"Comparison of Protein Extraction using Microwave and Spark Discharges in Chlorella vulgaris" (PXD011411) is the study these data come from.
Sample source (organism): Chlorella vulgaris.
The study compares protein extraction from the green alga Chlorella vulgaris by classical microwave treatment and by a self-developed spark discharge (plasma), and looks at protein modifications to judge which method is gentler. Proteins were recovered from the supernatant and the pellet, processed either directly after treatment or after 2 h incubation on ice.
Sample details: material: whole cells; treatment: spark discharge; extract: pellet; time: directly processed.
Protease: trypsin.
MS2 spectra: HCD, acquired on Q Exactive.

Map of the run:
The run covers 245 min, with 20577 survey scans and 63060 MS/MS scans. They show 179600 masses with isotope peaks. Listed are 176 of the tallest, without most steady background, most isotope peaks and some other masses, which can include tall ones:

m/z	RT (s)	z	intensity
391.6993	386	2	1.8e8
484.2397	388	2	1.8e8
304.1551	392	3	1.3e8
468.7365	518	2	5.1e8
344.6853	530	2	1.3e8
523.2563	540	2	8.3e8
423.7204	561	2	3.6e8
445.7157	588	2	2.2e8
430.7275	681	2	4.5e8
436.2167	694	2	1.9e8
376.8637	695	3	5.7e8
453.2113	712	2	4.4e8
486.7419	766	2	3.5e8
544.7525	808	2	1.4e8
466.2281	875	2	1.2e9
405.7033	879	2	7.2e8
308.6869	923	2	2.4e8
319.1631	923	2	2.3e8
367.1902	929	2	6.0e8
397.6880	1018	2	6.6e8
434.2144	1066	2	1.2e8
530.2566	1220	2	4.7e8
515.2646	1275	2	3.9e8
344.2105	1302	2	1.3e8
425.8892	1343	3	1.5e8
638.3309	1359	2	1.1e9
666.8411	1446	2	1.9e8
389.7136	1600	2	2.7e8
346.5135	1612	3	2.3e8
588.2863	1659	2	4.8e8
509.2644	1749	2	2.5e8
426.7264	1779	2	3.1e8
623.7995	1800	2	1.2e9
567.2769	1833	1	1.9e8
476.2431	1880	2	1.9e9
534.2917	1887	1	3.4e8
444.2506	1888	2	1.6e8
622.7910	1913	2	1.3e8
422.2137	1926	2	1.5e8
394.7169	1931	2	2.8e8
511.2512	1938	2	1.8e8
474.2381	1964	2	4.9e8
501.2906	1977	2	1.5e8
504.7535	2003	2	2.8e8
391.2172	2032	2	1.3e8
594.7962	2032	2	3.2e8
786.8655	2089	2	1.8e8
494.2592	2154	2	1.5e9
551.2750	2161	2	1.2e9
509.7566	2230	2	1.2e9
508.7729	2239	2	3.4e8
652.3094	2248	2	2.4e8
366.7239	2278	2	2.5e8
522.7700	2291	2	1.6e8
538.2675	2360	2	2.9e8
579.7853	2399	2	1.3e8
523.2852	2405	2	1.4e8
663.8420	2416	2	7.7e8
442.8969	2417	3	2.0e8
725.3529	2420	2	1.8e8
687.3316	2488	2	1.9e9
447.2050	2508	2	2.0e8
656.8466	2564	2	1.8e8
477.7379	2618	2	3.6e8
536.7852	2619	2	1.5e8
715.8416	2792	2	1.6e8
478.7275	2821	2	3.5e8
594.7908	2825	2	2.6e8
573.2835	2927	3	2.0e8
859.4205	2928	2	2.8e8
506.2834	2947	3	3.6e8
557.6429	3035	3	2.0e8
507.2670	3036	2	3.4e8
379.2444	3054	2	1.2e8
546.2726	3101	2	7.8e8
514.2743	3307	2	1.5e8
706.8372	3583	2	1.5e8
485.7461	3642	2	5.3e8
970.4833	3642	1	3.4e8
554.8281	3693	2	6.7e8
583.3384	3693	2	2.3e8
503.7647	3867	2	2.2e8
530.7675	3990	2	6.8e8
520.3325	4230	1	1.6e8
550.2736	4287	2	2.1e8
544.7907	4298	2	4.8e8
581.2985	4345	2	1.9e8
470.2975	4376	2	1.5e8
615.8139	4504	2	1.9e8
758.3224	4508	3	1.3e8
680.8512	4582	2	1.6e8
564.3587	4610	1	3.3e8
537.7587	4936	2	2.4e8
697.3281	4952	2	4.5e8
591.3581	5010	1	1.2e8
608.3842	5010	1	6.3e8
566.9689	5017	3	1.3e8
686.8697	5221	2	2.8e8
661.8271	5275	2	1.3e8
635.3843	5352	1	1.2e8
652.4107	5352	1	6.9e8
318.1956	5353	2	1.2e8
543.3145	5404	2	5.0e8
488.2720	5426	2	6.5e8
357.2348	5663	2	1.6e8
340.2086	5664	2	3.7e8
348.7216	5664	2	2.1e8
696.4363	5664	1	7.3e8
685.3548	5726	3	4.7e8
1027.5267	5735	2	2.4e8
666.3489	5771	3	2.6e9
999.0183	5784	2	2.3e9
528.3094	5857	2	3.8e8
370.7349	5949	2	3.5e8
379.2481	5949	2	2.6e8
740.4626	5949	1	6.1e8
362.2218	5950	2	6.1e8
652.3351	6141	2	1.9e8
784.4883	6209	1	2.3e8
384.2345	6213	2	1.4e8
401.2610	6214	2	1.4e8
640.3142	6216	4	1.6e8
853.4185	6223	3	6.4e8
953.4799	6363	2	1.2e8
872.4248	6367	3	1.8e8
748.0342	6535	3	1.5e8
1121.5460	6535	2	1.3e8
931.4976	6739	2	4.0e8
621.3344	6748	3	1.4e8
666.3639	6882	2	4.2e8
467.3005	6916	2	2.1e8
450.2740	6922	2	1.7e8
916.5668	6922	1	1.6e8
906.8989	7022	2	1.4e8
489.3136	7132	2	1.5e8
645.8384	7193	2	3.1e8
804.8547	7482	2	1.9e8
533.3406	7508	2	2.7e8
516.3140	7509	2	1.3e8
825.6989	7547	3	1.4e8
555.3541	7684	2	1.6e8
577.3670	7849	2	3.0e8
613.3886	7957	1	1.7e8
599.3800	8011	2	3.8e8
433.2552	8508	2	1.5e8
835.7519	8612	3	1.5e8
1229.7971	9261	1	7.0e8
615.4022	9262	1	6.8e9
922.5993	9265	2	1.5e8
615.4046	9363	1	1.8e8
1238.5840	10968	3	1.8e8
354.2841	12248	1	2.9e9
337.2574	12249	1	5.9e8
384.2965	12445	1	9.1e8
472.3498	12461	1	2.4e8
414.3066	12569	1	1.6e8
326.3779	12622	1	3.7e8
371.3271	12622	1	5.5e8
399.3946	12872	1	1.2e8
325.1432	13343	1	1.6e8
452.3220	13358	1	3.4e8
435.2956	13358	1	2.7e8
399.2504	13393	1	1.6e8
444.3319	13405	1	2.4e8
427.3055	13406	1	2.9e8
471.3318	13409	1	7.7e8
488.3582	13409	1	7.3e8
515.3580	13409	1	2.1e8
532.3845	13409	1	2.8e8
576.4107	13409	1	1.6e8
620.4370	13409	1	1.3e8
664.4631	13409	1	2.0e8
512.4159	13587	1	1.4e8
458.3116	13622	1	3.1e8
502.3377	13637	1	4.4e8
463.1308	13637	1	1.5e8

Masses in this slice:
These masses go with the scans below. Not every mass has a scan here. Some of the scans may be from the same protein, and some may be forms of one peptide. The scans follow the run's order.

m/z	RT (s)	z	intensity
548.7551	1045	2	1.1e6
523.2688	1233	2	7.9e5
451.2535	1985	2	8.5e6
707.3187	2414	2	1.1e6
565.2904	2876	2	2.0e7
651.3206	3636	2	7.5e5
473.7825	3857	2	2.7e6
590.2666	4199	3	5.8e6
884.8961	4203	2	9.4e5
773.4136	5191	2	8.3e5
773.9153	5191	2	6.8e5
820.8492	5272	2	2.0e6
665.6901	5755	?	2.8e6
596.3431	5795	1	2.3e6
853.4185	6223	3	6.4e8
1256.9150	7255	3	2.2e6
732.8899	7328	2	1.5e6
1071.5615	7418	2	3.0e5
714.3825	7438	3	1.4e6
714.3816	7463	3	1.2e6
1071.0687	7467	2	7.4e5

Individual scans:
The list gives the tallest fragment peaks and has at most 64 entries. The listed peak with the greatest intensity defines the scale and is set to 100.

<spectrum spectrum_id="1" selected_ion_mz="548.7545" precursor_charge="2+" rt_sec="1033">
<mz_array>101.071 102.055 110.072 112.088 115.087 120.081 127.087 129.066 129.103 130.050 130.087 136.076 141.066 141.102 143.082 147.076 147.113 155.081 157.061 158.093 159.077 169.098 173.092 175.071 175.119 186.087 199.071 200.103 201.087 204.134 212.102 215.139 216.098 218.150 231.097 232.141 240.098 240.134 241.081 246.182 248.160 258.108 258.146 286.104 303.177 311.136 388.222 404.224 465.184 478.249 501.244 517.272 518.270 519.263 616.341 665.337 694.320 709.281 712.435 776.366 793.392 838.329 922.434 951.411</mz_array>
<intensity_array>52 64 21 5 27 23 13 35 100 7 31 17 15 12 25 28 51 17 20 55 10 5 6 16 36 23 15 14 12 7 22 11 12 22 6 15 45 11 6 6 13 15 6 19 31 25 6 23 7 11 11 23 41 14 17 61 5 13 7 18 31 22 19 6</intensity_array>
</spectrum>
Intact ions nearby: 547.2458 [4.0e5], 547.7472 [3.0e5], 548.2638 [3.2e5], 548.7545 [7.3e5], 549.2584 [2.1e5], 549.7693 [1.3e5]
Best candidate: SSEQFNTAGR 0.99
Source protein: Urea-proton symporter DUR3 (D9Q98_007746, A0A9D4THE6)
What each peak is:
| m/z | ion |
|---|---|
| 102.055 | E immonium |
| 665.337 | y6 |
| 158.093 | y1-NH3 |
| 101.071 | Q immonium |
| 518.270 | y5 |
| 175.119 | y1 |
| 303.177 | y3 |
| 793.392 | y7 |
| 147.076 | a2 |
| 120.081 | F immonium |
| 404.224 | y4 |
| 157.061 | b2-H2O |
| 922.434 | y8 |
| 286.104 | b3-H2O |
| 776.366 | y7-NH3 |
| 175.071 | b2 |
| 232.141 | y2 |
| 501.244 | y5-NH3 |
| 112.088 | R-NH3 immonium |

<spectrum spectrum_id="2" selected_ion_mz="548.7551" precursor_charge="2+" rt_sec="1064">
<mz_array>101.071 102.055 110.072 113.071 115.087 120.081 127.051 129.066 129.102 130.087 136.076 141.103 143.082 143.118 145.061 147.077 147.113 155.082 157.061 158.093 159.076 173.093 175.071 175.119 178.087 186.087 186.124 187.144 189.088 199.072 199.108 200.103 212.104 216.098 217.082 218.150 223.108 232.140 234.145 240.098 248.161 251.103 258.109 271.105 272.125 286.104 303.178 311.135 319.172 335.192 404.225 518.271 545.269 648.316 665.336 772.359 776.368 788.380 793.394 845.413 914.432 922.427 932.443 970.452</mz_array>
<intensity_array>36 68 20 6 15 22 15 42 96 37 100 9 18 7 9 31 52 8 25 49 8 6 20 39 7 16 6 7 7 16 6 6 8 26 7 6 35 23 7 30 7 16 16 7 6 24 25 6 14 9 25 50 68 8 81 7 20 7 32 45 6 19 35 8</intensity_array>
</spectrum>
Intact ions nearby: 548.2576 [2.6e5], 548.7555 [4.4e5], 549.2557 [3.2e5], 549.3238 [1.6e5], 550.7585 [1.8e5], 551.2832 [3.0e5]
Same precursor as scan 1. Recurring here: scan 1's b2, y1, y2, y3, y4, y5, y6 and y7.
Best candidate: SSEQFNTAGR 0.99
Source protein: Urea-proton symporter DUR3 (D9Q98_007746, A0A9D4THE6)
What each peak is:
| m/z | ion |
|---|---|
| 665.336 | y6 |
| 102.055 | E immonium |
| 518.271 | y5 |
| 158.093 | y1-NH3 |
| 175.119 | y1 |
| 101.071 | Q immonium |
| 793.394 | y7 |
| 147.077 | a2 |
| 404.225 | y4 |
| 157.061 | b2-H2O |
| 303.178 | y3 |
| 286.104 | b3-H2O |
| 232.140 | y2 |
| 120.081 | F immonium |
| 776.368 | y7-NH3 |
| 175.071 | b2 |
| 648.316 | y6-NH3 |

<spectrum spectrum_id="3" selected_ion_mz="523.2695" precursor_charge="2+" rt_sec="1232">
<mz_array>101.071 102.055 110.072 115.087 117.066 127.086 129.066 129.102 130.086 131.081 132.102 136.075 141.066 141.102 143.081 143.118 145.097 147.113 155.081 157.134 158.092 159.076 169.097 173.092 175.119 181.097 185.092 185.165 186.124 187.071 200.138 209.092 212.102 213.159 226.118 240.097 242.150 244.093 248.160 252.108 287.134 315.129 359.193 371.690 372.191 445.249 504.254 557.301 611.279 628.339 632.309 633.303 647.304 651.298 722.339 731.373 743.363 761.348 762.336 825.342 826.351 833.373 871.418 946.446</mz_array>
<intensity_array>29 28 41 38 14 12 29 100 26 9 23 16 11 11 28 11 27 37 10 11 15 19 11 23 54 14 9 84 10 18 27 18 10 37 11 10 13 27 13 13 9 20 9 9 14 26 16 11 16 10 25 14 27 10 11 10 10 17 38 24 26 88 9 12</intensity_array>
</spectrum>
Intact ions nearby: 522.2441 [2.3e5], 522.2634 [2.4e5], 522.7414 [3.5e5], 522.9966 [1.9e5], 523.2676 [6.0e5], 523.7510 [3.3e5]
Best candidate: VLADSDAAQR 0.99
Source protein: Aspartate aminotransferase (D9Q98_003395, A0A9D4TSY8)
What each peak is:
| m/z | ion |
|---|---|
| 833.373 | y8 |
| 185.165 | a2 |
| 175.119 | y1 |
| 762.336 | y7 |
| 213.159 | b2 |
| 101.071 | Q immonium |
| 647.304 | y6 |
| 445.249 | y4 |
| 158.092 | y1-NH3 |
| 946.446 | y9 |
| 743.363 | b8 |
| 871.418 | b9 |

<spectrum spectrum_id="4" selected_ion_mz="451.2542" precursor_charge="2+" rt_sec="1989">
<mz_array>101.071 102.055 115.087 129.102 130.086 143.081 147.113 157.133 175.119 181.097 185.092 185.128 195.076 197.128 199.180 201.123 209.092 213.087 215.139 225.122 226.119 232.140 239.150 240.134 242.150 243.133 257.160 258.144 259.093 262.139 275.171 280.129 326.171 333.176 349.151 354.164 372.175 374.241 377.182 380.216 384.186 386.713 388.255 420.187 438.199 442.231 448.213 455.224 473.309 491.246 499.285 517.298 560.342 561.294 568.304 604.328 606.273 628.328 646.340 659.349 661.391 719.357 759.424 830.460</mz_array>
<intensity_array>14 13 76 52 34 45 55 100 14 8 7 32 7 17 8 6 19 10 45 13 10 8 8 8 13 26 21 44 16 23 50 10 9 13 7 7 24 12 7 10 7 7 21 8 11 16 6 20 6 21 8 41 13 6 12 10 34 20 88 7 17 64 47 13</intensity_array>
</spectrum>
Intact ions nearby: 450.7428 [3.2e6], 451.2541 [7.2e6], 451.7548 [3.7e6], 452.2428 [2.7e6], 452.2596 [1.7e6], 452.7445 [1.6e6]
Best candidate: AAIEELQK 0.99
Source protein: Uncharacterized protein (D9Q98_000331, A0A9D4TXZ2)
What each peak is:
| m/z | ion |
|---|---|
| 646.340 | y5 |
| 115.087 | a2 |
| 147.113 | y1 |
| 129.102 | y1-H2O |
| 275.171 | y2 |
| 759.424 | y6 |
| 143.081 | b2 |
| 258.144 | y2-NH3 |
| 517.298 | y4 |
| 130.086 | y1-NH3 |
| 372.175 | IEE internal |
| 388.255 | y3 |
| 257.160 | y2-H2O |
| 628.328 | y5-H2O |
| 101.071 | Q immonium |
| 830.460 | y7 |
| 102.055 | E immonium |
| 380.216 | y6 2+ |
| 499.285 | y4-H2O |
| 354.164 | IEE-H2O internal |

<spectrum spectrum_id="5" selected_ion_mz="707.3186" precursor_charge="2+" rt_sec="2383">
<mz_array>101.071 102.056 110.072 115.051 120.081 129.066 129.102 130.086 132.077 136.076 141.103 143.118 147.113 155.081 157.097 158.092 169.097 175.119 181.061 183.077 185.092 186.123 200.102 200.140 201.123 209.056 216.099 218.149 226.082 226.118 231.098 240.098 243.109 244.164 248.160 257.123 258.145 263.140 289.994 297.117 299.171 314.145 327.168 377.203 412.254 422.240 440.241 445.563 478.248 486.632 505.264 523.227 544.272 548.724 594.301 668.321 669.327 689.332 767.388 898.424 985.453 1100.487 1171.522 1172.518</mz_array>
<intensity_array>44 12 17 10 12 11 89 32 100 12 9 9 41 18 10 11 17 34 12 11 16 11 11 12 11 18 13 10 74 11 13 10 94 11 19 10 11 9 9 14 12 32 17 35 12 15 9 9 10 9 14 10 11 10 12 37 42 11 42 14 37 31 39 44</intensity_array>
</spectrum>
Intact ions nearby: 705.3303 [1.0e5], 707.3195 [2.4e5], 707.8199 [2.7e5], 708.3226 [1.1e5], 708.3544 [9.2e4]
Best candidate: NQADSMVYQTEK 0.99
Source protein: Uncharacterized protein (D9Q98_000331, A0A9D4TXZ2)
What each peak is:
| m/z | ion |
|---|---|
| 243.109 | b2 |
| 129.102 | y1-H2O |
| 226.082 | b2-NH3 |
| 1172.518 | y10 13C |
| 101.071 | Q immonium |
| 767.388 | y6 |
| 147.113 | y1 |
| 1171.522 | y10 |
| 985.453 | y8 |
| 668.321 | y5 |
| 377.203 | y3 |
| 314.145 | b3 |
| 130.086 | y1-NH3 |
| 1100.487 | y9 |
| 898.424 | y7 |
| 297.117 | b3-NH3 |
| 505.264 | y4 |
| 102.056 | E immonium |
| 136.076 | Y immonium |
| 258.145 | y2-H2O |

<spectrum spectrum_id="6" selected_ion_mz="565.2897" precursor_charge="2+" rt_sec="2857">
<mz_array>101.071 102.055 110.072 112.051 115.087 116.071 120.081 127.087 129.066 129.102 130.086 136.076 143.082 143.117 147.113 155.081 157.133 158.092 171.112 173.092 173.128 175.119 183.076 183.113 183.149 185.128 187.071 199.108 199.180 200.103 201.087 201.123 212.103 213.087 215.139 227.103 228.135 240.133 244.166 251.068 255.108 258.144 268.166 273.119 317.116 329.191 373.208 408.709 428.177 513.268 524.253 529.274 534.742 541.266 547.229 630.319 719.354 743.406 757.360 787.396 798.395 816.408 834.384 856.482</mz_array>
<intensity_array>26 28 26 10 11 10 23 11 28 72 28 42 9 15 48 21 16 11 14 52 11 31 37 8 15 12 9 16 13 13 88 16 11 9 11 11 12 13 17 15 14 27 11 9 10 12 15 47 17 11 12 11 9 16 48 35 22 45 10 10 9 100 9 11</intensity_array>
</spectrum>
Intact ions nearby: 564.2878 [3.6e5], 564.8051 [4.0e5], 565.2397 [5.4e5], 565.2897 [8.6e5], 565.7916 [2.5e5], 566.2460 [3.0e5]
Best candidate: EAIPTDNLEK 0.90
Source protein: Uncharacterized protein (D9Q98_000331, A0A9D4TXZ2)
What each peak is:
| m/z | ion |
|---|---|
| 816.408 | y7 |
| 201.087 | b2 |
| 129.102 | y1-H2O |
| 173.092 | a2 |
| 147.113 | y1 |
| 408.709 | y7 2+ |
| 183.076 | b2-H2O |
| 102.055 | a1 |
| 130.086 | y1-NH3 |
| 258.144 | y2-H2O |
| 719.354 | y6 |
| 428.177 | PTDN internal |
| 798.395 | y7-H2O |

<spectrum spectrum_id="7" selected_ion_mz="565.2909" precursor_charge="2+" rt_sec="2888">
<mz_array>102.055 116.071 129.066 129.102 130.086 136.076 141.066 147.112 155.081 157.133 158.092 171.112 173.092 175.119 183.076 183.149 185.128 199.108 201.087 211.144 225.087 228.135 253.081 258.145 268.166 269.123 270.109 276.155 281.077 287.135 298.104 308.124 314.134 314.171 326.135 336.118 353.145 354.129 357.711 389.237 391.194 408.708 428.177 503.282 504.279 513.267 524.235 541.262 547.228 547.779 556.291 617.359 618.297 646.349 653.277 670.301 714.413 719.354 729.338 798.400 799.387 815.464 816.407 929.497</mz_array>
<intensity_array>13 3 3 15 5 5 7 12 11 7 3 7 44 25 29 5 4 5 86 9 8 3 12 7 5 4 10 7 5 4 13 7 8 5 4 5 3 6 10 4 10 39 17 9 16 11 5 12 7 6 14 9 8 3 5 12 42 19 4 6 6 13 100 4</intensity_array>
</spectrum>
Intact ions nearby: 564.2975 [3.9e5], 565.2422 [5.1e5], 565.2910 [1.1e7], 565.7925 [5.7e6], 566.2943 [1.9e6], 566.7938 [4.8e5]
The same precursor as scan 6. Recurring here: scan 6's b2, y1, y6, y7 and y7 2+.
Best candidate: EAIPTDNLEK 0.99
Source protein: Uncharacterized protein (D9Q98_000331, A0A9D4TXZ2)
What each peak is:
| m/z | ion |
|---|---|
| 816.407 | y7 |
| 201.087 | b2 |
| 173.092 | a2 |
| 408.708 | y7 2+ |
| 183.076 | b2-H2O |
| 719.354 | y6 |
| 428.177 | PTDN internal |
| 129.102 | y1-H2O |
| 102.055 | a1 |
| 147.112 | y1 |
| 541.262 | PTDNL internal |
| 670.301 | PTDNLE internal |
| 211.144 | IP internal |
| 503.282 | y4 |
| 314.134 | PTD internal |
| 258.145 | y2-H2O |
| 276.155 | y2 |
| 171.112 | PT-CO internal |
| 157.133 | AI-CO internal |
| 799.387 | y7-NH3 |
| 798.400 | y7-H2O |
| 183.149 | IP-CO internal |
| 199.108 | PT internal |
| 130.086 | y1-NH3 |
| 314.171 | b3 |
| 185.128 | AI internal |
| 929.497 | y8 |
| 389.237 | y3 |
| 228.135 | NL internal |

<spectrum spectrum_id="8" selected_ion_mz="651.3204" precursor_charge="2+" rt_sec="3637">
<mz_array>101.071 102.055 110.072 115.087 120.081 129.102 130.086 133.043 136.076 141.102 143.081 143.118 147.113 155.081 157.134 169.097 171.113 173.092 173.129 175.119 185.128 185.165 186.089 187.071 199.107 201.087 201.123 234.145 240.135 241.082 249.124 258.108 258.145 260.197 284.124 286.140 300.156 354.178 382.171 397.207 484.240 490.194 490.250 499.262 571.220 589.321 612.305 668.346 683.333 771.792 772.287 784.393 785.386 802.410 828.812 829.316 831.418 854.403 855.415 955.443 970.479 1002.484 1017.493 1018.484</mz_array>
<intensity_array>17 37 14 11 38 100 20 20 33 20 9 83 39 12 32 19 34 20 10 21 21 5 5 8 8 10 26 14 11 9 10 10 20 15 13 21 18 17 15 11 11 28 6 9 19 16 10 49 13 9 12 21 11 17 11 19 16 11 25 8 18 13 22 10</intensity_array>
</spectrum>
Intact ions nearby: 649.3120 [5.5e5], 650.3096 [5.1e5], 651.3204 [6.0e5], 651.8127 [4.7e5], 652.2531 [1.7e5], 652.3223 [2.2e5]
Best candidate: GIEFATAQSYSK 0.99
Source protein: Aspartate aminotransferase (D9Q98_003395, A0A9D4TSY8)
What each peak is:
| m/z | ion |
|---|---|
| 129.102 | y1-H2O |
| 143.118 | a2 |
| 147.113 | y1 |
| 120.081 | F immonium |
| 102.055 | E immonium |
| 171.113 | b2 |
| 136.076 | Y immonium |
| 855.415 | y8 |
| 130.086 | y1-NH3 |
| 300.156 | b3 |
| 101.071 | Q immonium |
| 234.145 | y2 |
| 1002.484 | y9 |
| 683.333 | y6 |
| 484.240 | y4 |
| 397.207 | y3 |
| 612.305 | y5 |

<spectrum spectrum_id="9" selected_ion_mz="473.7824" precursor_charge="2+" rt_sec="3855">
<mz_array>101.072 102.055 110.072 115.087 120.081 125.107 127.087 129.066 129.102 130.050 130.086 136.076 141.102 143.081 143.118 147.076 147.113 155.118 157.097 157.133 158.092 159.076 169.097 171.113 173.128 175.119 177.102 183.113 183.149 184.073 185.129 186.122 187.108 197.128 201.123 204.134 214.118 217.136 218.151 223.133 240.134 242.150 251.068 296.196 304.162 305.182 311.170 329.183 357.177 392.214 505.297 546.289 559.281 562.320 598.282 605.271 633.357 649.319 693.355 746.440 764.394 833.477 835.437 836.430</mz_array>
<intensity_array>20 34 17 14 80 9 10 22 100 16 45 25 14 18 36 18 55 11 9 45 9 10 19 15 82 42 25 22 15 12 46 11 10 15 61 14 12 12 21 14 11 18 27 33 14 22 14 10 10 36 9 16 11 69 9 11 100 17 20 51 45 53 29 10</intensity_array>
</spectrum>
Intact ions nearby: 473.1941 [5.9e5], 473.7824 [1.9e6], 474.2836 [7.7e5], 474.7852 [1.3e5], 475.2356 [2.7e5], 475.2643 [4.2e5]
Best candidate: LSLAGLSSAK 0.99
Source protein: Aspartate aminotransferase (D9Q98_003395, A0A9D4TSY8)
What each peak is:
| m/z | ion |
|---|---|
| 129.102 | y1-H2O |
| 633.357 | y7 |
| 173.128 | a2 |
| 562.320 | y6 |
| 201.123 | b2 |
| 147.113 | y1 |
| 833.477 | y9 |
| 746.440 | y8 |
| 130.086 | y1-NH3 |
| 392.214 | y4 |
| 296.196 | b3-H2O |
| 305.182 | y3 |
| 183.113 | b2-H2O |
| 218.151 | y2 |
| 242.150 | LAG internal |
| 329.183 | SLAG internal |
| 505.297 | y5 |

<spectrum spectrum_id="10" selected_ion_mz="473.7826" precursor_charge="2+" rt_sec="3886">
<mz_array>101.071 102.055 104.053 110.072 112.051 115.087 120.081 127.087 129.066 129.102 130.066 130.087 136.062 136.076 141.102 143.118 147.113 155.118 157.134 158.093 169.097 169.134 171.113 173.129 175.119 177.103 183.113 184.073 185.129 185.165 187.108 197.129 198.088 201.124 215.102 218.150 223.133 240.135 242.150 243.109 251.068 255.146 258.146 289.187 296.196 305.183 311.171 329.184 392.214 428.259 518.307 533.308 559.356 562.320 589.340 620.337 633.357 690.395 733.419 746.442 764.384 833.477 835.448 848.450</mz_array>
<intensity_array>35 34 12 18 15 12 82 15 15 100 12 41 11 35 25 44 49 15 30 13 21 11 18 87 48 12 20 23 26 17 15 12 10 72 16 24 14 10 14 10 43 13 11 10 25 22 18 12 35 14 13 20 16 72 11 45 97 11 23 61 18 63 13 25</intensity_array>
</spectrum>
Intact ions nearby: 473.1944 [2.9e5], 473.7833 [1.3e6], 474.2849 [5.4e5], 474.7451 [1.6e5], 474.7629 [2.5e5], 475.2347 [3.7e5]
The same precursor as scan 9. The peaks in common include scan 9's y1, y2, y3, y4, y6, y7, y8 and y9.
Best candidate: LSLAGLSSAK 0.99
Source protein: Aspartate aminotransferase (D9Q98_003395, A0A9D4TSY8)
What each peak is:
| m/z | ion |
|---|---|
| 129.102 | y1-H2O |
| 633.357 | y7 |
| 173.129 | a2 |
| 201.124 | b2 |
| 562.320 | y6 |
| 833.477 | y9 |
| 746.442 | y8 |
| 147.113 | y1 |
| 130.087 | y1-NH3 |
| 392.214 | y4 |
| 296.196 | b3-H2O |
| 218.150 | y2 |
| 305.183 | y3 |
| 183.113 | b2-H2O |
| 242.150 | LAG internal |
| 329.184 | SLAG internal |
| 258.146 | GLS internal |
| 240.135 | GLS-H2O internal |

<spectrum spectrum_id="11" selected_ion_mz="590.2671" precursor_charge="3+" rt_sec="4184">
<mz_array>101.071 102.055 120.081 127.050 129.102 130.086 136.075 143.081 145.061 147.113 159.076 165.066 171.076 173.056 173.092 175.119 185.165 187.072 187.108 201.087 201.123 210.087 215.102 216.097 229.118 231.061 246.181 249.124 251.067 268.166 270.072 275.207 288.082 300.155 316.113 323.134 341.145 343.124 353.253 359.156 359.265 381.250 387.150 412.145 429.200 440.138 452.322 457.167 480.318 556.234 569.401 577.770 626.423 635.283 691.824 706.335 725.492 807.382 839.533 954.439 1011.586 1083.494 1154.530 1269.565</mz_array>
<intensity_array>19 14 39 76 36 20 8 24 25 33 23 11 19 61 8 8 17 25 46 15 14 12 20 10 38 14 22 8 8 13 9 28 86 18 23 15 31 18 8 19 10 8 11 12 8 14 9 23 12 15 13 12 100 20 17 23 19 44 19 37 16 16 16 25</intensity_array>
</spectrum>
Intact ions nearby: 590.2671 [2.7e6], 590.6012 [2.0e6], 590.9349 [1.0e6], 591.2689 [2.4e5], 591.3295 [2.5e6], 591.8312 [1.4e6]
Best candidate: GDDVIDAEFTDSNDKK 0.99
Source protein: Uncharacterized protein (D9Q98_000331, A0A9D4TXZ2)
What each peak is:
| m/z | ion |
|---|---|
| 288.082 | b3 |
| 173.056 | b2 |
| 187.108 | y3-NH3 2+ |
| 807.382 | y7 |
| 120.081 | F immonium |
| 129.102 | y1-H2O |
| 147.113 | y1 |
| 275.207 | y2 |
| 1269.565 | y11 |
| 145.061 | a2 |
| 316.113 | DAE internal |
| 706.335 | y6 |
| 130.086 | y1-NH3 |
| 635.283 | y11 2+ |
| 359.156 | a4 |
| 300.155 | IDA internal |
| 691.824 | y12 2+ |
| 1154.530 | y10 |
| 1083.494 | y9 |
| 102.055 | E immonium |
| 577.770 | y10 2+ |
| 387.150 | b4 |
| 270.072 | b3-H2O |
| 429.200 | IDAE internal |

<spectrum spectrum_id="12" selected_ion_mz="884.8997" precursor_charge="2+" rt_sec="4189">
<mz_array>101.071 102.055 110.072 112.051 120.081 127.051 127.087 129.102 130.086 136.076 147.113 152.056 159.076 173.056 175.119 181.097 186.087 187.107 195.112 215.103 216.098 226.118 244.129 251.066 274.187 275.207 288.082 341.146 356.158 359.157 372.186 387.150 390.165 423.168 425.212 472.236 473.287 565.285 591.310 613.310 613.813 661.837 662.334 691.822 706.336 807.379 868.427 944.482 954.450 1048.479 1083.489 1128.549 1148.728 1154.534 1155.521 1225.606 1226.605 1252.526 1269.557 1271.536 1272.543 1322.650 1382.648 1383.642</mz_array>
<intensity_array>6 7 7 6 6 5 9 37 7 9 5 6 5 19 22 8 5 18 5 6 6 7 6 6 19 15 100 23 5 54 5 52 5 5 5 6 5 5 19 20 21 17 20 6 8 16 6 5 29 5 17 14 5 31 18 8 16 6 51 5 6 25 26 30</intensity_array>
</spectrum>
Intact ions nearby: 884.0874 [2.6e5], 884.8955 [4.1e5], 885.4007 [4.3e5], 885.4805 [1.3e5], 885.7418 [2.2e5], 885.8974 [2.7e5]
The same neutral mass as scan 11, at another charge and at about the same time. Recurring here: that scan's y1, y2, y6, y7, y9, y10, y11 and y12 2+.
Best candidate: GDDVIDAEFTDSNDKK 0.99
Source protein: Uncharacterized protein (D9Q98_000331, A0A9D4TXZ2)
What each peak is:
| m/z | ion |
|---|---|
| 288.082 | b3 |
| 359.157 | a4 |
| 387.150 | b4 |
| 1269.557 | y11 |
| 129.102 | y1-H2O |
| 1154.534 | y10 |
| 1383.642 | y12 13C |
| 954.450 | y8 |
| 1382.648 | y12 |
| 173.056 | b2 |
| 591.310 | y5 |
| 187.107 | DV-CO internal |
| 1083.489 | y9 |
| 807.379 | y7 |
| 275.207 | y2 |
| 706.336 | y6 |
| 130.086 | y1-NH3 |
| 102.055 | E immonium |
| 1252.526 | y11-NH3 |
| 215.103 | DV internal |
| 691.822 | y12 2+ |
| 120.081 | F immonium |
| 244.129 | DK internal |
| 147.113 | y1 |

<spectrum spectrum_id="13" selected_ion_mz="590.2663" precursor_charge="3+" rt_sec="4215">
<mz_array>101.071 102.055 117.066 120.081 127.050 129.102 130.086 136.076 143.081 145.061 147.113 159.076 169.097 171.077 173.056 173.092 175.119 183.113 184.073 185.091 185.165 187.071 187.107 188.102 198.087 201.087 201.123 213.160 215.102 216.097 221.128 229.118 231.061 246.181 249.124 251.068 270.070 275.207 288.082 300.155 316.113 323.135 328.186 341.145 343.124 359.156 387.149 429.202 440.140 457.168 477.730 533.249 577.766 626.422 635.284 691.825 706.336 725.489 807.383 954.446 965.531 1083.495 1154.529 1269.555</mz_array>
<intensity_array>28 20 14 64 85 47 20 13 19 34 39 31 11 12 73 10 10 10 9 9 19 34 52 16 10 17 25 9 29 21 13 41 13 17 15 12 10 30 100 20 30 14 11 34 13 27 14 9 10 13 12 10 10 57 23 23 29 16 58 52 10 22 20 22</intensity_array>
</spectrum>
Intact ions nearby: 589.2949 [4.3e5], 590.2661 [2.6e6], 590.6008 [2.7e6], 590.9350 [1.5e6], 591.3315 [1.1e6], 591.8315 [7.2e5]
Same precursor as scan 11. The peaks in common include scan 11's y6, y7, y9, y10, y10 2+, y11, y11 2+ and y12 2+.
Best candidate: GDDVIDAEFTDSNDKK 0.99
Source protein: Uncharacterized protein (D9Q98_000331, A0A9D4TXZ2)
What each peak is:
| m/z | ion |
|---|---|
| 288.082 | b3 |
| 173.056 | b2 |
| 120.081 | F immonium |
| 807.383 | y7 |
| 954.446 | y8 |
| 187.107 | y3-NH3 2+ |
| 129.102 | y1-H2O |
| 229.118 | ID internal |
| 147.113 | y1 |
| 145.061 | a2 |
| 187.071 | DA internal |
| 159.076 | DA-CO internal |
| 275.207 | y2 |
| 316.113 | DAE internal |
| 706.336 | y6 |
| 215.102 | DV internal |
| 359.156 | a4 |
| 201.123 | ID-CO internal |
| 635.284 | y11 2+ |
| 691.825 | y12 2+ |
| 1269.555 | y11 |
| 1083.495 | y9 |
| 1154.529 | y10 |
| 130.086 | y1-NH3 |
| 300.155 | IDA internal |
| 102.055 | E immonium |
| 185.165 | VI-CO internal |
| 201.087 | AE internal |
| 249.124 | FT internal |
| 387.149 | b4 |
| 221.128 | FT-CO internal |
| 231.061 | DD internal |
| 477.730 | y8 2+ |
| 328.186 | DVI internal |
| 173.092 | AE-CO internal |
| 577.766 | y10 2+ |
| 270.070 | b3-H2O |
| 533.249 | y9-H2O 2+ |
| 213.160 | VI internal |

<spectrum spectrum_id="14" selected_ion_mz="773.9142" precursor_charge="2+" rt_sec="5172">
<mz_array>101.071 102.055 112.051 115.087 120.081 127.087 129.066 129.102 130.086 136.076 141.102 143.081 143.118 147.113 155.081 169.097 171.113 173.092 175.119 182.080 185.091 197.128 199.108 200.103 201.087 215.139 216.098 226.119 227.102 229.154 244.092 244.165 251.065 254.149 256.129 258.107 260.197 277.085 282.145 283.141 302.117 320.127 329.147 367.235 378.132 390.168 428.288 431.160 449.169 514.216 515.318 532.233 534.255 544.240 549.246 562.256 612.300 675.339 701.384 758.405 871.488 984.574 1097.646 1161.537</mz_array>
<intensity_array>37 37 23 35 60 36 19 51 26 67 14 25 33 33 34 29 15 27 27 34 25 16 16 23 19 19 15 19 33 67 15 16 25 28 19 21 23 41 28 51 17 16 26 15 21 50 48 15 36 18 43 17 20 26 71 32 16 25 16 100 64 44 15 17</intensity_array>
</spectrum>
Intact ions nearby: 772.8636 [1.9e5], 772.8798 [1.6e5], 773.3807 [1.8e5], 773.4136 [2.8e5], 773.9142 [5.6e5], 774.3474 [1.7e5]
Best candidate: ATM[Oxidation]ELLLGADSPAIK with an M+1 precursor 0.99
Source protein: Aspartate aminotransferase (D9Q98_003395, A0A9D4TSY8)
What each peak is:
| m/z | ion |
|---|---|
| 758.405 | y8 |
| 871.488 | y9 |
| 129.102 | y1-H2O |
| 390.168 | M[Oxidation]EL internal |
| 428.288 | y4 |
| 984.574 | y10 |
| 515.318 | y5 |
| 102.055 | E immonium |
| 449.169 | b4 |
| 155.081 | b2-H2O |
| 147.113 | y1 |
| 562.256 | b5 |
| 173.092 | b2 |
| 130.086 | y1-NH3 |
| 544.240 | b5-H2O |
| 675.339 | b6 |
| 260.197 | y2 |
| 378.132 | TM[Oxidation]E internal |
| 534.255 | a5 |
| 256.129 | b3-CH4SO |
| 302.117 | b3-H2O |
| 320.127 | b3 |
| 701.384 | y7 |
| 244.092 | GAD internal |
| 431.160 | b4-H2O |

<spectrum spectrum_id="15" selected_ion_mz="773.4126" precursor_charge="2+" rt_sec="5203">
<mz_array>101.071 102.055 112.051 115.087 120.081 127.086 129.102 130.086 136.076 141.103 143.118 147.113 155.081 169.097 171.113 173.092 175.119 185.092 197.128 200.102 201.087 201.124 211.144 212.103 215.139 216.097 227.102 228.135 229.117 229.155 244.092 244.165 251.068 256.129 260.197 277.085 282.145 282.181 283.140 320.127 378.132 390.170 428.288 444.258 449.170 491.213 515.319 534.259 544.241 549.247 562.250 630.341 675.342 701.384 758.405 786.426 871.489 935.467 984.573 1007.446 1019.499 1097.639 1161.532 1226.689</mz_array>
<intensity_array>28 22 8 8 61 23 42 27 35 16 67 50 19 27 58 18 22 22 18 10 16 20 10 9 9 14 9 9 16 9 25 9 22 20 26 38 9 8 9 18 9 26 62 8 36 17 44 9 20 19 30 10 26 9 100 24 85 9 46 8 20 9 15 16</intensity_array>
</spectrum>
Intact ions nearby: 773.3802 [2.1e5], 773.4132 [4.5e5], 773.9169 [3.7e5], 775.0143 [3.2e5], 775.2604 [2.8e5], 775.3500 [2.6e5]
Best candidate: ATM[Oxidation]ELLLGADSPAIK 0.99
Source protein: Aspartate aminotransferase (D9Q98_003395, A0A9D4TSY8)
What each peak is:
| m/z | ion |
|---|---|
| 758.405 | y8 |
| 871.489 | y9 |
| 143.118 | LG-CO internal |
| 428.288 | y4 |
| 171.113 | LG internal |
| 147.113 | y1 |
| 984.573 | y10 |
| 515.319 | y5 |
| 129.102 | y1-H2O |
| 277.085 | M[Oxidation]E internal |
| 449.170 | b4 |
| 562.250 | b5 |
| 130.086 | y1-NH3 |
| 169.097 | PA internal |
| 260.197 | y2 |
| 390.170 | M[Oxidation]EL internal |
| 675.342 | b6 |
| 244.092 | GAD internal |
| 102.055 | E immonium |
| 185.092 | SP internal |
| 256.129 | b3-CH4SO |
| 544.241 | b5-H2O |
| 155.081 | b2-H2O |
| 320.127 | b3 |
| 173.092 | b2 |
| 1226.689 | y12 |
| 141.103 | PA-CO internal |
| 630.341 | y6 |
| 701.384 | y7 |
| 534.259 | a5 |
| 378.132 | TM[Oxidation]E internal |
| 282.181 | PAI internal |

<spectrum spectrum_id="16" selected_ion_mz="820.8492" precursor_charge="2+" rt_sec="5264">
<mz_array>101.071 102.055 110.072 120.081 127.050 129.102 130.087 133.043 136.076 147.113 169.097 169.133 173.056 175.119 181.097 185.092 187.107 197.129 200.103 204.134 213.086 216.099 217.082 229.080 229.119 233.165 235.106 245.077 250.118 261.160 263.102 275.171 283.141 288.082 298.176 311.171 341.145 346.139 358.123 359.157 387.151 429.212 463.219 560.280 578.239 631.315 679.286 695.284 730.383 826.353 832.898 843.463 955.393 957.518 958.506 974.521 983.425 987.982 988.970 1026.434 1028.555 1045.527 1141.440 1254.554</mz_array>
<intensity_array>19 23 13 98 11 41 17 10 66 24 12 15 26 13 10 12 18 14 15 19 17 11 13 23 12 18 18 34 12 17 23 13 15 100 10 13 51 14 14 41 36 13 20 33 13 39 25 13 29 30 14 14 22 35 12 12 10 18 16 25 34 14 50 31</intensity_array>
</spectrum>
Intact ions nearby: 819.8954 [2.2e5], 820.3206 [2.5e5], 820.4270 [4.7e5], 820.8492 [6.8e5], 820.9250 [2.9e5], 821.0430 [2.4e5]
Relative to scan 13, the neutral mass is about 128.09 Da lighter. Shared peaks include that scan's b2, b3, b4 and y1. Moved by the same mass: that scan's y6 to 578.239 (y5 here), y7 to 679.286 (y6 here), y8 to 826.353 (y7 here), y9 to 955.393 (y8 here), y10 to 1026.434 (y9 here).
Best candidate: GDDVIDAEFTDSNDK 0.99
Source protein: Uncharacterized protein (D9Q98_000331, A0A9D4TXZ2)
What each peak is:
| m/z | ion |
|---|---|
| 288.082 | b3 |
| 120.081 | F immonium |
| 359.157 | y3-NH3 |
| 129.102 | y1-H2O |
| 387.151 | b4 |
| 1254.554 | y11 |
| 826.353 | y7 |
| 173.056 | b2 |
| 1026.434 | y9 |
| 679.286 | y6 |
| 147.113 | y1 |
| 102.055 | E immonium |
| 955.393 | y8 |
| 463.219 | y4 |
| 130.087 | y1-NH3 |
| 578.239 | y5 |

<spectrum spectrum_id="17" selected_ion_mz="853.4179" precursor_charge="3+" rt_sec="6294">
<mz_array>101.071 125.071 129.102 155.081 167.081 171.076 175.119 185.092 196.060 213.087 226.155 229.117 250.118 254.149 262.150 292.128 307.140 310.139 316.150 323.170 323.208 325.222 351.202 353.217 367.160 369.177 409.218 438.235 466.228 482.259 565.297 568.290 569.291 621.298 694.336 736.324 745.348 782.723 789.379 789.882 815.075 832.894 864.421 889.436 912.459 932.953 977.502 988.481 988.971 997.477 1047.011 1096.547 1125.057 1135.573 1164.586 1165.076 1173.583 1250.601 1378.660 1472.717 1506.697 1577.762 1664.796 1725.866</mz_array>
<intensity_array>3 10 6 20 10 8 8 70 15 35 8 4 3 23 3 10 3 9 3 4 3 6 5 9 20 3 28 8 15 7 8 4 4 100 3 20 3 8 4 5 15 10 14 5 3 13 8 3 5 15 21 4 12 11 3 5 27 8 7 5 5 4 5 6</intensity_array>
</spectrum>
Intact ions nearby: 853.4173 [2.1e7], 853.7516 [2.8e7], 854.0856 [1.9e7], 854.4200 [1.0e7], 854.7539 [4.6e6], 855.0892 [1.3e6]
Best candidate: not identified

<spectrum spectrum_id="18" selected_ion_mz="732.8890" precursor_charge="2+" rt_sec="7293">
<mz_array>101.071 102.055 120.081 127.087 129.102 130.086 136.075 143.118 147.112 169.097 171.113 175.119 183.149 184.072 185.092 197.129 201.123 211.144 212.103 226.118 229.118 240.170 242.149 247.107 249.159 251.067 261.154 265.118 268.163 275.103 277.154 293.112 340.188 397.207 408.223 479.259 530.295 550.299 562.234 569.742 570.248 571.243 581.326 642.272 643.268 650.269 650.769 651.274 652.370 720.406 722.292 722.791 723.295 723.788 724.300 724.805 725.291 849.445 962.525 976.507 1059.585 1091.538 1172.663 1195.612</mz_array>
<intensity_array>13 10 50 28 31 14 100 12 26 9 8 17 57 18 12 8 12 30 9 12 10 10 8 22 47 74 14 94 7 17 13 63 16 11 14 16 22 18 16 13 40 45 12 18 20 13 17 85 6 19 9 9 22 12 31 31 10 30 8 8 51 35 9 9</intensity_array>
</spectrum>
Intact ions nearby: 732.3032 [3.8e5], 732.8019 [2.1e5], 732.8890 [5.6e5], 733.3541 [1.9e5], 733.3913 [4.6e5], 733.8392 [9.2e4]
Best candidate: EYLPIEGLAAFNK 0.99
Source protein: Aspartate aminotransferase (D9Q98_003395, A0A9D4TSY8)
What each peak is:
| m/z | ion |
|---|---|
| 136.075 | Y immonium |
| 265.118 | a2 |
| 293.112 | b2 |
| 1059.585 | y10 |
| 120.081 | F immonium |
| 129.102 | y1-H2O |
| 849.445 | y8 |
| 147.112 | y1 |
| 530.295 | y10 2+ |
| 720.406 | y7 |
| 550.299 | y5 |
| 275.103 | b2-H2O |
| 479.259 | y4 |
| 340.188 | PIE internal |
| 408.223 | y3 |
| 261.154 | y2 |
| 130.086 | y1-NH3 |
| 581.326 | PIEGLA internal |
| 397.207 | PIEG internal |
| 102.055 | a1 |
| 1172.663 | y11 |
| 962.525 | y9 |
| 242.149 | GLA internal |

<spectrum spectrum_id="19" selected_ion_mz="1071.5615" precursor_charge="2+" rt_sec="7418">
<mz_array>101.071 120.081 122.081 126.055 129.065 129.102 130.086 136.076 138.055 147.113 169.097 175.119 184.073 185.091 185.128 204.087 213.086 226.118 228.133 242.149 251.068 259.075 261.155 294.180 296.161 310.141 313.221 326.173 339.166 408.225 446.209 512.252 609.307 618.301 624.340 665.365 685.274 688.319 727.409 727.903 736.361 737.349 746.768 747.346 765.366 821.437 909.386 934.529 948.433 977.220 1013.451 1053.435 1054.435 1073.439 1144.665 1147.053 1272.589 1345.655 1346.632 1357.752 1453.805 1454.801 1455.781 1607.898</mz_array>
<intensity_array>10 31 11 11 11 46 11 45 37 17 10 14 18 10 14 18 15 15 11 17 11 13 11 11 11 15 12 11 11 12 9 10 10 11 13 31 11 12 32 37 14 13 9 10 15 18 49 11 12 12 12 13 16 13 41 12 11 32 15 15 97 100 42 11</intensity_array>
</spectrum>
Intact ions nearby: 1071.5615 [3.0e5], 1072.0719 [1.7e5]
Best candidate: LAGVEM[Oxidation]APPDPILGVSVAFNK with an M+1 precursor 0.90
Source protein: Aspartate aminotransferase (D9Q98_003395, A0A9D4TSY8)
What each peak is:
| m/z | ion |
|---|---|
| 1454.801 | y14 13C |
| 1453.805 | y14 |
| 129.102 | y1-H2O |
| 1144.665 | y11 |
| 727.409 | y14 2+ |
| 665.365 | y6 |
| 120.081 | F immonium |
| 821.437 | y8 |
| 242.149 | b3 |
| 147.113 | y1 |
| 310.141 | PPD internal |
| 185.128 | b2 |
| 408.225 | y3 |
| 934.529 | y9 |
| 130.086 | y1-NH3 |
| 261.155 | y2 |
| 326.173 | DPI internal |
| 228.133 | AGV internal |

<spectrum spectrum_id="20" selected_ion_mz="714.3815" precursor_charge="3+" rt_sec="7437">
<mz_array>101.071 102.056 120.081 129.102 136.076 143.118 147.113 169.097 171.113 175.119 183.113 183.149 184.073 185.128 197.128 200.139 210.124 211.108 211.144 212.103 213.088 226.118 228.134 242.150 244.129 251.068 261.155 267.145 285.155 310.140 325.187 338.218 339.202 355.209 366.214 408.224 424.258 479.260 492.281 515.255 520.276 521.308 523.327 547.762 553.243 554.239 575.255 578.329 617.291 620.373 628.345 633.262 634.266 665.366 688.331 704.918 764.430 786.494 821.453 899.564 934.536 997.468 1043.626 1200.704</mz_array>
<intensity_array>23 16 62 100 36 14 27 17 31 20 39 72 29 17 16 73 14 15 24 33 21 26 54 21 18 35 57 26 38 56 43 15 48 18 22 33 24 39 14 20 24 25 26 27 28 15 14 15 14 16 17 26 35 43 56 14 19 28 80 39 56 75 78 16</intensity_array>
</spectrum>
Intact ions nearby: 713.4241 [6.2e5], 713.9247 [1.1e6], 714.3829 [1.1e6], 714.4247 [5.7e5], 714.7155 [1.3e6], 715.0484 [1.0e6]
Best candidate: LAGVEM[Oxidation]APPDPILGVSVAFNK 0.99
Source protein: Aspartate aminotransferase (D9Q98_003395, A0A9D4TSY8)
What each peak is:
| m/z | ion |
|---|---|
| 129.102 | y1-H2O |
| 821.453 | y8 |
| 997.468 | b10 |
| 120.081 | F immonium |
| 261.155 | y2 |
| 310.140 | PPD internal |
| 688.331 | b7 |
| 934.536 | y9 |
| 665.366 | y6 |
| 479.260 | y4 |
| 408.224 | y3 |
| 147.113 | y1 |
| 520.276 | PPDPI internal |
| 242.150 | b3 |
| 764.430 | y7 |
| 244.129 | y2-NH3 |
| 185.128 | b2 |
| 102.056 | E immonium |
| 578.329 | y5 |
| 617.291 | b6 |
Likely interfering peptide: QVGVPNIVVFLNK (2+), giving b2 228.134, b3 285.155, y4 521.308, y5 620.373, y9 1043.626

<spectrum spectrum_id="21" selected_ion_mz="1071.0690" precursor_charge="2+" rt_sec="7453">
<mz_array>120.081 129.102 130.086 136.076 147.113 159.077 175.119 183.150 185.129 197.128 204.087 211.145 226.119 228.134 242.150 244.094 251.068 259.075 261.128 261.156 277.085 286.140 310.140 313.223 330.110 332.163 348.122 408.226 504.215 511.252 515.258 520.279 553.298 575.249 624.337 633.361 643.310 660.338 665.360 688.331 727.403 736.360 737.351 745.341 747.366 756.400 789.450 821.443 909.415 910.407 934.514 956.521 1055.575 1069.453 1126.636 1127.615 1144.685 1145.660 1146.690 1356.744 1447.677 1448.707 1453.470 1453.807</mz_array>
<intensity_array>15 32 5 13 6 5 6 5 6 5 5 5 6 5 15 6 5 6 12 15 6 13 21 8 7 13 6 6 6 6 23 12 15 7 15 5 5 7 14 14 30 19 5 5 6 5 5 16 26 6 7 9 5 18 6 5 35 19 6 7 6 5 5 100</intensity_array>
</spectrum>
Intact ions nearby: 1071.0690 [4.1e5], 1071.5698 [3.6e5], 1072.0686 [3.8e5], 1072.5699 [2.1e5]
The same neutral mass as scan 20, at another charge and at about the same time. Recurring here: that scan's b2, b3, b7, y1, y2, y3, y6 and y8.
Best candidate: LAGVEM[Oxidation]APPDPILGVSVAFNK 0.99
Source protein: Aspartate aminotransferase (D9Q98_003395, A0A9D4TSY8)
What each peak is:
| m/z | ion |
|---|---|
| 1453.807 | y14 |
| 1144.685 | y11 |
| 129.102 | y1-H2O |
| 727.403 | y14 2+ |
| 310.140 | PPD internal |
| 821.443 | y8 |
| 120.081 | F immonium |
| 553.298 | b6-CH4SO |
| 242.150 | b3 |
| 624.337 | b7-CH4SO |
| 261.156 | y2 |
| 688.331 | b7 |
| 665.360 | y6 |
| 286.140 | GVE internal |
| 520.279 | PPDPI internal |
| 660.338 | a7 |
| 1356.744 | y13 |
| 330.110 | EM[Oxidation]A-H2O internal |
| 185.129 | b2 |
| 147.113 | y1 |
| 348.122 | EM[Oxidation]A internal |
| 408.226 | y3 |
| 130.086 | y1-NH3 |
| 633.361 | PPDPIL internal |
| 228.134 | AGV internal |

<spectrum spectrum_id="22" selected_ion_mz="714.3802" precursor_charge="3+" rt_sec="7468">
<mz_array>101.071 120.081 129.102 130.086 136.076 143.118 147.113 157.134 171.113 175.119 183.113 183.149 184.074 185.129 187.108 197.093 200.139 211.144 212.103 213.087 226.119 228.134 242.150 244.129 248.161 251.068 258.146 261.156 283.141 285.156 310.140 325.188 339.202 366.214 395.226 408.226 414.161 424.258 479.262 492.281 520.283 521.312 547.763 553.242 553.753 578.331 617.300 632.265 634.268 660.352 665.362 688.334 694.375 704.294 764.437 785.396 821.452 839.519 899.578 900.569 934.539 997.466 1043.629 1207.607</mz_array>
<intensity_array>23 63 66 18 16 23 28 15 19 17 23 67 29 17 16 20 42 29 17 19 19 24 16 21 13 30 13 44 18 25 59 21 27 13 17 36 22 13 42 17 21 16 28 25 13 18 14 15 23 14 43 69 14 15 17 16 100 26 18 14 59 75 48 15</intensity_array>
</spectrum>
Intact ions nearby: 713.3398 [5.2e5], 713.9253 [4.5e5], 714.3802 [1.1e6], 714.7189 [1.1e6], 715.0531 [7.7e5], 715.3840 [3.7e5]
Same precursor as scan 20. The peaks in common include scan 20's y2, y3, y4, y5, y6, y7, y8 and y9.
Best candidate: LAGVEM[Oxidation]APPDPILGVSVAFNK 0.99
Source protein: Aspartate aminotransferase (D9Q98_003395, A0A9D4TSY8)
What each peak is:
| m/z | ion |
|---|---|
| 821.452 | y8 |
| 997.466 | b10 |
| 688.334 | b7 |
| 183.149 | PI-CO internal |
| 129.102 | y1-H2O |
| 120.081 | F immonium |
| 934.539 | y9 |
| 310.140 | PPD internal |
| 261.156 | y2 |
| 665.362 | y6 |
| 479.262 | y4 |
| 408.226 | y3 |
| 211.144 | PI internal |
| 147.113 | y1 |
| 228.134 | AGV internal |
| 143.118 | LG-CO internal |
| 244.129 | y2-NH3 |
| 171.113 | LG internal |
| 213.087 | PD internal |
| 578.331 | y5 |
| 130.086 | y1-NH3 |
| 185.129 | b2 |
| 764.437 | y7 |
| 242.150 | b3 |
| 187.108 | VS internal |
| 785.396 | b8 |
| 1207.607 | b12 |
| 157.134 | a2 |
| 617.300 | b6 |
| 258.146 | SVA internal |

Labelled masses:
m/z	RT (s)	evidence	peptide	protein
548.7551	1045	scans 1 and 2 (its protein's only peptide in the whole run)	SSEQFNTAGR	Urea-proton symporter DUR3 (A0A9D4THE6) (rests on one peptide)
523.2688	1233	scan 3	VLADSDAAQR	Aspartate aminotransferase (A0A9D4TSY8)
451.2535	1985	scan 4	AAIEELQK	Uncharacterized protein (A0A9D4TXZ2)
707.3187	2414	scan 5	NQADSMVYQTEK	Uncharacterized protein (A0A9D4TXZ2)
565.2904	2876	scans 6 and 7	EAIPTDNLEK	Uncharacterized protein (A0A9D4TXZ2)
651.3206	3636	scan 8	GIEFATAQSYSK	Aspartate aminotransferase (A0A9D4TSY8)
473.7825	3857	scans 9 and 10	LSLAGLSSAK	Aspartate aminotransferase (A0A9D4TSY8)
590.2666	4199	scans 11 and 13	GDDVIDAEFTDSNDKK	Uncharacterized protein (A0A9D4TXZ2)
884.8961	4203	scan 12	GDDVIDAEFTDSNDKK	Uncharacterized protein (A0A9D4TXZ2)
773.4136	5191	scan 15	ATM[Oxidation]ELLLGADSPAIK	Aspartate aminotransferase (A0A9D4TSY8)
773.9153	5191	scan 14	ATM[Oxidation]ELLLGADSPAIK with an M+1 precursor	Aspartate aminotransferase (A0A9D4TSY8)
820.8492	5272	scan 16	GDDVIDAEFTDSNDK	Uncharacterized protein (A0A9D4TXZ2)
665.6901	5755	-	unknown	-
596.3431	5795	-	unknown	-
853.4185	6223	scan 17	unknown	-
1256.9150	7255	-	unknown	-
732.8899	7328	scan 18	EYLPIEGLAAFNK	Aspartate aminotransferase (A0A9D4TSY8)
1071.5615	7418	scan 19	LAGVEM[Oxidation]APPDPILGVSVAFNK with an M+1 precursor	Aspartate aminotransferase (A0A9D4TSY8)
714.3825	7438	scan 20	LAGVEM[Oxidation]APPDPILGVSVAFNK	Aspartate aminotransferase (A0A9D4TSY8)
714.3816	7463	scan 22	LAGVEM[Oxidation]APPDPILGVSVAFNK	Aspartate aminotransferase (A0A9D4TSY8)
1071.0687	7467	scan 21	LAGVEM[Oxidation]APPDPILGVSVAFNK	Aspartate aminotransferase (A0A9D4TSY8)

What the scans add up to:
- Scans 3, 8, 9, 10, 14, 15, 18, 19, 20, 21 and 22: 6 peptides of Aspartate aminotransferase (D9Q98_003395, A0A9D4TSY8). These scans cover residues 36-56, 98-125, 270-281, 296-305 and 410-419 of its 434 residues.
- Scans 4, 5, 6, 7, 11, 12, 13 and 16: 5 peptides of Uncharacterized protein (D9Q98_000331, A0A9D4TXZ2). These scans cover residues 576-587, 613-622, 625-632 and 672-687 of its 687 residues.